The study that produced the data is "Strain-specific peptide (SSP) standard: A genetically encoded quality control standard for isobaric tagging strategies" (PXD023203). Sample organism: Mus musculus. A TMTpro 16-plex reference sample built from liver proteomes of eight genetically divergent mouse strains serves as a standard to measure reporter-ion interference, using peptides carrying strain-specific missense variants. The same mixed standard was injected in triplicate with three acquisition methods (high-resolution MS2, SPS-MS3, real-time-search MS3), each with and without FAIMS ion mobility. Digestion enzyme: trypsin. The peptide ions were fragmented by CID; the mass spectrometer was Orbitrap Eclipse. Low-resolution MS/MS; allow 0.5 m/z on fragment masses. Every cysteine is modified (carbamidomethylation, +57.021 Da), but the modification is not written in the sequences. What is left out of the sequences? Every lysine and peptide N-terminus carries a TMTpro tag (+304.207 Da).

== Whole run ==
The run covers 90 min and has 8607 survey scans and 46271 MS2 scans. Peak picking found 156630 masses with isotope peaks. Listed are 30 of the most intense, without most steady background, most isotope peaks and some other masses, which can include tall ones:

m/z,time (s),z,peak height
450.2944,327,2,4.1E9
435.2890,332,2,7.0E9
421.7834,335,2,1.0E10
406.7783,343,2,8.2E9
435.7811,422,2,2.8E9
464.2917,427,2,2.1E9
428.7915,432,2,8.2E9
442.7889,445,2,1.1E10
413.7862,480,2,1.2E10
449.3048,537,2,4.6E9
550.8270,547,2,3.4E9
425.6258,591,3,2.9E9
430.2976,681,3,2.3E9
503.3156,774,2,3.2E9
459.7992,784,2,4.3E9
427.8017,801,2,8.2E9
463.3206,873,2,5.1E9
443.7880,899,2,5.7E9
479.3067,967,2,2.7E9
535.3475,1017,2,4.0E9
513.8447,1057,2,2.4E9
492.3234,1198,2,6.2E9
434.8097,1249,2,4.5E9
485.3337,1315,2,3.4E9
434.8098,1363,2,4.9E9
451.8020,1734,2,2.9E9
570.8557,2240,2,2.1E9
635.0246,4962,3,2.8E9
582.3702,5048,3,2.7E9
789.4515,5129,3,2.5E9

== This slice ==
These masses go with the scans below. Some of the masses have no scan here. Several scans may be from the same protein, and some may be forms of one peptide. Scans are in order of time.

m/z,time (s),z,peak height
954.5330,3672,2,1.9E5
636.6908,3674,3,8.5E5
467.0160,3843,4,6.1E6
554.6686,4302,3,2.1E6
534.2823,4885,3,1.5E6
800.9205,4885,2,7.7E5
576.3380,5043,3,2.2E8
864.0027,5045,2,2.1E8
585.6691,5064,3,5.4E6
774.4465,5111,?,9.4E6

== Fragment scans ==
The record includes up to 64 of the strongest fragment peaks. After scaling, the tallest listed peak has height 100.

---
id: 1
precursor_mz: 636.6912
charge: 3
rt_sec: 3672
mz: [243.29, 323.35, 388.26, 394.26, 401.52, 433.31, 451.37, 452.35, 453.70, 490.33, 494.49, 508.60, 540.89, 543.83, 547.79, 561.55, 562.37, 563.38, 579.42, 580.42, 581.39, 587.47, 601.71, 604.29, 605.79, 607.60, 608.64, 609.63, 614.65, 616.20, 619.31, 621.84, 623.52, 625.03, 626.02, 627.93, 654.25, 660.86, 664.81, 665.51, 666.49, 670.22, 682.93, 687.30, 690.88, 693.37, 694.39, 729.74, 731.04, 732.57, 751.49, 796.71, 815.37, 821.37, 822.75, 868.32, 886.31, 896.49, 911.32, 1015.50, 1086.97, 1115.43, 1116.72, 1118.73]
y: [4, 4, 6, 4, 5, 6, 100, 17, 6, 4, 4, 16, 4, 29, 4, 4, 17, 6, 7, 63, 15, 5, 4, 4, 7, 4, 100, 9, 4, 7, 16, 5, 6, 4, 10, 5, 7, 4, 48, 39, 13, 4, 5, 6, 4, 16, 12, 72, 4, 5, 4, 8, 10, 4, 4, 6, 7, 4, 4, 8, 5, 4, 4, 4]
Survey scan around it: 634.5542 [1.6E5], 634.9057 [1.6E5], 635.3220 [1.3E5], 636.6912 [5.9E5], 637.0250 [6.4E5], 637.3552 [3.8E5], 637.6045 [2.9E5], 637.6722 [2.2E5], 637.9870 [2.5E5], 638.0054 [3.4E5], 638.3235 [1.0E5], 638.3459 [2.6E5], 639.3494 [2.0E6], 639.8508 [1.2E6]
Leading candidate: QEPGVAEAELEK
P(correct): 99%
Source protein: Bifunctional epoxide hydrolase 2 (Ephx2, P34914)
Peak assignments: 608.64 b9++; 451.37 y1; 729.74 b11++; 580.42 y2; 664.81 b10++; 543.83 b8++; 452.35 y1 M+1; 562.37 b2; 508.60 b7++; 693.37 y3; 581.39 y2 M+1; 815.37 b5; 1015.50 b7; 886.31 b6

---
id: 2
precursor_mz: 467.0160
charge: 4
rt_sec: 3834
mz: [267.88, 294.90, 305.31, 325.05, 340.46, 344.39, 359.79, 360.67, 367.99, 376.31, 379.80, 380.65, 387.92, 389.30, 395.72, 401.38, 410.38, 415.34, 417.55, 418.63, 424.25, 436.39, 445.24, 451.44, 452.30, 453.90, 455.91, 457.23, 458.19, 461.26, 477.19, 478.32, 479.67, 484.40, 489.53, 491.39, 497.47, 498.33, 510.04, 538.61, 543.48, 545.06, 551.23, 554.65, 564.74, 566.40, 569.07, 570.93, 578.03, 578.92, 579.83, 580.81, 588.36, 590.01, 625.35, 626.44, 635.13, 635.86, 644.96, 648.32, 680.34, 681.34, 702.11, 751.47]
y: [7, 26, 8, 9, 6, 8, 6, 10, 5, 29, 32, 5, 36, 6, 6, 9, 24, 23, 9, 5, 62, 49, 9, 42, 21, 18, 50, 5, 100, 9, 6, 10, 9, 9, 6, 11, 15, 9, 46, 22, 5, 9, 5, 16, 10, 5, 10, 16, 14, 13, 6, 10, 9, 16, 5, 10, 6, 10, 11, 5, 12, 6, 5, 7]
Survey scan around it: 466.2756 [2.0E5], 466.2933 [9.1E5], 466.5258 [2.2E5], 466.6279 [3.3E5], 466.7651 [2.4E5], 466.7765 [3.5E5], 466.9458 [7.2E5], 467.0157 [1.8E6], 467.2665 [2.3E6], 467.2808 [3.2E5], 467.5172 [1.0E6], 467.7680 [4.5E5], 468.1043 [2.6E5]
Leading candidate: ASDET(-18.01)GFIAVHK
P(correct): 65%
Other possibilities: ASDE(-18.01)TGFIAVHK (prob. 10%); AS(-18.01)DETGFIAVHK (prob. 5%); ASD(-18.01)ETGFIAVHK (prob. 5%)
Source protein: Bifunctional epoxide hydrolase 2 (Ephx2, P34914)
Peak assignments (top candidate): 424.25 b6++; 436.39 y5++; 510.04 y6++; 451.44 y1; 379.80 y4++; 376.31 b1; 294.90 y2++; 538.61 y7++; 554.65 b8++; 590.01 b9++; 588.36 y2; 445.24 b2-H2O; 702.11 y10++

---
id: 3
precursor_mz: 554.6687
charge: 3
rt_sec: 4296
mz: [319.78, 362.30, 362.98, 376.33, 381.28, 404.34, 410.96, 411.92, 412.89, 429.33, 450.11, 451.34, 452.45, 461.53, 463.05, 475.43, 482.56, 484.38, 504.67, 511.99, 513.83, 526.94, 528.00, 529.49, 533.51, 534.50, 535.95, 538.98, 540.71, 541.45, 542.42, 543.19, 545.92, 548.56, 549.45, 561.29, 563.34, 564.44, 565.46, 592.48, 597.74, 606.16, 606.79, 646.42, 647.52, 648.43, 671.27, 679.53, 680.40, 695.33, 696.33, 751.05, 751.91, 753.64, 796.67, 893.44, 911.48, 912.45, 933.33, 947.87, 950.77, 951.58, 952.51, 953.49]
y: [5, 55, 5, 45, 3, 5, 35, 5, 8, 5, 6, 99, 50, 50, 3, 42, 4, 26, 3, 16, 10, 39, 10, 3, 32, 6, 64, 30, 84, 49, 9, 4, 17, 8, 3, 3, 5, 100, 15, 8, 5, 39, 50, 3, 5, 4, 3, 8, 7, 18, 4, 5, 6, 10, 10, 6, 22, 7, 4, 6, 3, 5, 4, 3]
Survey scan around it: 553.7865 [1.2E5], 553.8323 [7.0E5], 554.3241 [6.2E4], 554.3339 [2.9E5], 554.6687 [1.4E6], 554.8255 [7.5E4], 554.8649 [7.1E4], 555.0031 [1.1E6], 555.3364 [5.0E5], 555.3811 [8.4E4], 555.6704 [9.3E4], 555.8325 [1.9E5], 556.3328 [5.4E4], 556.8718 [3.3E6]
Leading candidate: VHPIS(+27.99)TMIK
P(correct): 60%
Other possibilities: VHPIST(+27.99)MIK (prob. 30%)
Source protein: L-lactate dehydrogenase A chain (Ldha, P06151)
Peak assignments (top candidate): 564.44 y2; 451.34 y1; 606.79 b8++; 541.45 b2; 376.33 a1 or b4++; 475.43 b6-H2O++; 484.38 b6++; 911.48 y5; 695.33 y3; 565.46 y2 M+1; 796.67 y4; 542.42 b2 M+1; 912.45 y5 M+1; 404.34 b1; 696.33 y3 M+1

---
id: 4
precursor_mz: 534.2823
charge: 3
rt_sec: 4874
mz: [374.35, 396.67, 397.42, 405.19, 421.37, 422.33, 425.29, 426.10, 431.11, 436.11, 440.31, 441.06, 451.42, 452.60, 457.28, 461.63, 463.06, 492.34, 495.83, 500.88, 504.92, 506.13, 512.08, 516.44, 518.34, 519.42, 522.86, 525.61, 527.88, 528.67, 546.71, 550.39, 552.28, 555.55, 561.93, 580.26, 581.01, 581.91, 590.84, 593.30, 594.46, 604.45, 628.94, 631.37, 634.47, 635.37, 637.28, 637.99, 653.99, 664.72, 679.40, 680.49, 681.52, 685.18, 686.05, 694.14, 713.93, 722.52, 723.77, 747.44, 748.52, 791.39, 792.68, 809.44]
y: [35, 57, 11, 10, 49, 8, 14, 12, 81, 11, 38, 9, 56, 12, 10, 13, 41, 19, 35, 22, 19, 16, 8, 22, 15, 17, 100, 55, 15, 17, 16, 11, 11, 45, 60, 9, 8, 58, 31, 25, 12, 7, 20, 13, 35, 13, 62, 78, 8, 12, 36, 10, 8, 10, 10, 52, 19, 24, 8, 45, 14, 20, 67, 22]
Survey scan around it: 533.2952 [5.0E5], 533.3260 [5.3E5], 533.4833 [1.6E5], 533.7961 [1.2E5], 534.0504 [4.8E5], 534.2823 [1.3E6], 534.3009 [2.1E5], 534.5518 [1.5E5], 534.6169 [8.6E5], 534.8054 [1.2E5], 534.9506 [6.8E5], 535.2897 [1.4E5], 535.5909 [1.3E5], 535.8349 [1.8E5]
Leading candidate: EMNLSETAFVR
P(correct): 99%
Source protein: Phenazine biosynthesis-like domain-containing protein 2 (Pbld2, Q9CXN7)
Peak assignments: 792.68 b4; 421.37 y3; 555.55 b7++; 440.31 b5++; 679.40 b3; 590.84 b8++; 593.30 y5; 722.52 y6; 809.44 y7; 713.93 b10++; 504.92 b6++; 492.34 y4; 528.67 p-H2O+++; 664.72 b9++; 594.46 y5 M+1; 680.49 b3 M+1; 422.33 y3 M+1

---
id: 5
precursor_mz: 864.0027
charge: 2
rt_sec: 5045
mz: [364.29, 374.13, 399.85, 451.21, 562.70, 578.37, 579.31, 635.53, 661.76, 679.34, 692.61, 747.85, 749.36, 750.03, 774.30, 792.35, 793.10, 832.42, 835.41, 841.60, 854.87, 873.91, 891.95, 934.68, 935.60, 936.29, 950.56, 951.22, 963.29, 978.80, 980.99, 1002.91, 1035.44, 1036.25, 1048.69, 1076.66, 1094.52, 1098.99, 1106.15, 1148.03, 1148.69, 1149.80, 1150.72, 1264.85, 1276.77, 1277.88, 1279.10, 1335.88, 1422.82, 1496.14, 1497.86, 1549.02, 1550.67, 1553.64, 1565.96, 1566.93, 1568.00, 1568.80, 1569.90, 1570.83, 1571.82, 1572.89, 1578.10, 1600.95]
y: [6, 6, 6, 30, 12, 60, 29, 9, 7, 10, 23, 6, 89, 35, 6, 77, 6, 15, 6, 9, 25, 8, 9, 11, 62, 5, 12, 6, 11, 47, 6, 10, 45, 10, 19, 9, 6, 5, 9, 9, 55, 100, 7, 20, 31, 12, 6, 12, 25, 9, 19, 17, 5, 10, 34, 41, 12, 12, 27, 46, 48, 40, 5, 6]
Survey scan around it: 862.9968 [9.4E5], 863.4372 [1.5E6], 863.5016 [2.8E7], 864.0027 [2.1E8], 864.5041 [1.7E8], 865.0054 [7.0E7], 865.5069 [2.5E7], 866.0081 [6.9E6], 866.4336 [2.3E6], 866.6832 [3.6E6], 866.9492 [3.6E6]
Leading candidate: SADTLWGIQK
P(correct): 99%
Source protein: L-lactate dehydrogenase A chain (Ldha, P06151)
Peak assignments: 1149.80 y7; 749.36 y4; 792.35 b5; 935.60 y5; 578.37 b3; 1148.69 b8; 978.80 b6; 1035.44 b7; 1276.77 b9; 451.21 y1; 854.87 p-H2O++; 692.61 y3; 1264.85 y8; 1048.69 y6; 1277.88 b9 M+1; 1335.88 y9; 950.56 a6; 679.34 b4; 1036.25 b7 M+1; 1150.72 y7 M+1; 774.30 b5-H2O; 364.29 a1

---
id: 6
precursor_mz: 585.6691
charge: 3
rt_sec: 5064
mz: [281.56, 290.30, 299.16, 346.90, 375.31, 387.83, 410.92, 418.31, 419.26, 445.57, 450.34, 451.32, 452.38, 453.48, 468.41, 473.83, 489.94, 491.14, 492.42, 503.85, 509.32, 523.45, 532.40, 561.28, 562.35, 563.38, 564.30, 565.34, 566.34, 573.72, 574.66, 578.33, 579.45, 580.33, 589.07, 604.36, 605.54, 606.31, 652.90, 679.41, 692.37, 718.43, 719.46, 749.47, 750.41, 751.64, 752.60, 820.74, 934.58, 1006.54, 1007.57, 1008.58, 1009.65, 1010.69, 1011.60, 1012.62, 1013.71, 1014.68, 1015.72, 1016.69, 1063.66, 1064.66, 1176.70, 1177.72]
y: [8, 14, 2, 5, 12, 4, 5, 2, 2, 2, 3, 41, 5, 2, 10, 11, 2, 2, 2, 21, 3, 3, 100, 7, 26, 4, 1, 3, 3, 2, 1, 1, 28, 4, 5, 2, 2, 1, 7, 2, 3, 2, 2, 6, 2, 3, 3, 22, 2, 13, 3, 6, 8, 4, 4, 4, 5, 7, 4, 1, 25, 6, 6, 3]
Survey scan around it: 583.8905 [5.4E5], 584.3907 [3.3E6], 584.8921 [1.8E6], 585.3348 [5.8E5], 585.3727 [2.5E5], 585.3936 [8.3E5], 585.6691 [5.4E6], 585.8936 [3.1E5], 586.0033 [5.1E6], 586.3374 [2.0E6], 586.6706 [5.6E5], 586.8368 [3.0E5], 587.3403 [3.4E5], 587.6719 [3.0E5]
Relative to scan 5, this peptide measures about 27.99 Da heavier. Shared peaks include scan 5's y1 and y4. Moved by the same mass: scan 5's b5 to 820.74, b6 to 1006.54, b7 to 1063.66, b8 to 1176.70.
Leading candidate: S(+27.99)ADTLWGIQK
P(correct): 60%
Other possibilities: SADT(+27.99)LWGIQK (prob. 25%)
Source protein: L-lactate dehydrogenase A chain (Ldha, P06151)
Peak assignments (top candidate): 532.40 b7++; 451.32 y1; 579.45 y2; 562.35 y2-NH3; 1063.66 b7; 820.74 b5; 503.85 b6++; 290.30 y2++; 1006.54 b6; 375.31 y4++; 468.41 y5++; 652.90 b9++; 1176.70 b8; 1064.66 b7 M+1; 749.47 y4; 589.07 b8++; 346.90 y3++; 452.38 y1 M+1; 410.92 b5++; 580.33 y2 M+1; 563.38 y2-NH3 M+1; 1007.57 b6 M+1; 1177.72 b8 M+1; 750.41 y4 M+1

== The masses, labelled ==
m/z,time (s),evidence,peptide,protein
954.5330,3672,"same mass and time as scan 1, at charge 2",QEPGVAEAELEK,Ephx2
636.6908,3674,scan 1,QEPGVAEAELEK,Ephx2
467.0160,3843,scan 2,ASDET(-18.01)GFIAVHK (site uncertain),Ephx2
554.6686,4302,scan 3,VHPIS(+27.99)TMIK (site uncertain),Ldha
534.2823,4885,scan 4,EMNLSETAFVR,Pbld2
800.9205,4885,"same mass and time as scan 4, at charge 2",EMNLSETAFVR,Pbld2
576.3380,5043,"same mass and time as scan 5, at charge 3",SADTLWGIQK,Ldha
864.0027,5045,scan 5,SADTLWGIQK,Ldha
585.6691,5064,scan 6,S(+27.99)ADTLWGIQK (site uncertain),Ldha
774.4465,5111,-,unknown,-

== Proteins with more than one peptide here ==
- Scans 1 and 2: 2 peptides of Bifunctional epoxide hydrolase 2 (Ephx2, P34914). These scans cover residues 386-397 and 409-420 of its 554 residues.
- Scans 3, 5 and 6: 2 peptides of L-lactate dehydrogenase A chain (Ldha, P06151). These scans cover residues 270-278 and 319-328 of its 332 residues.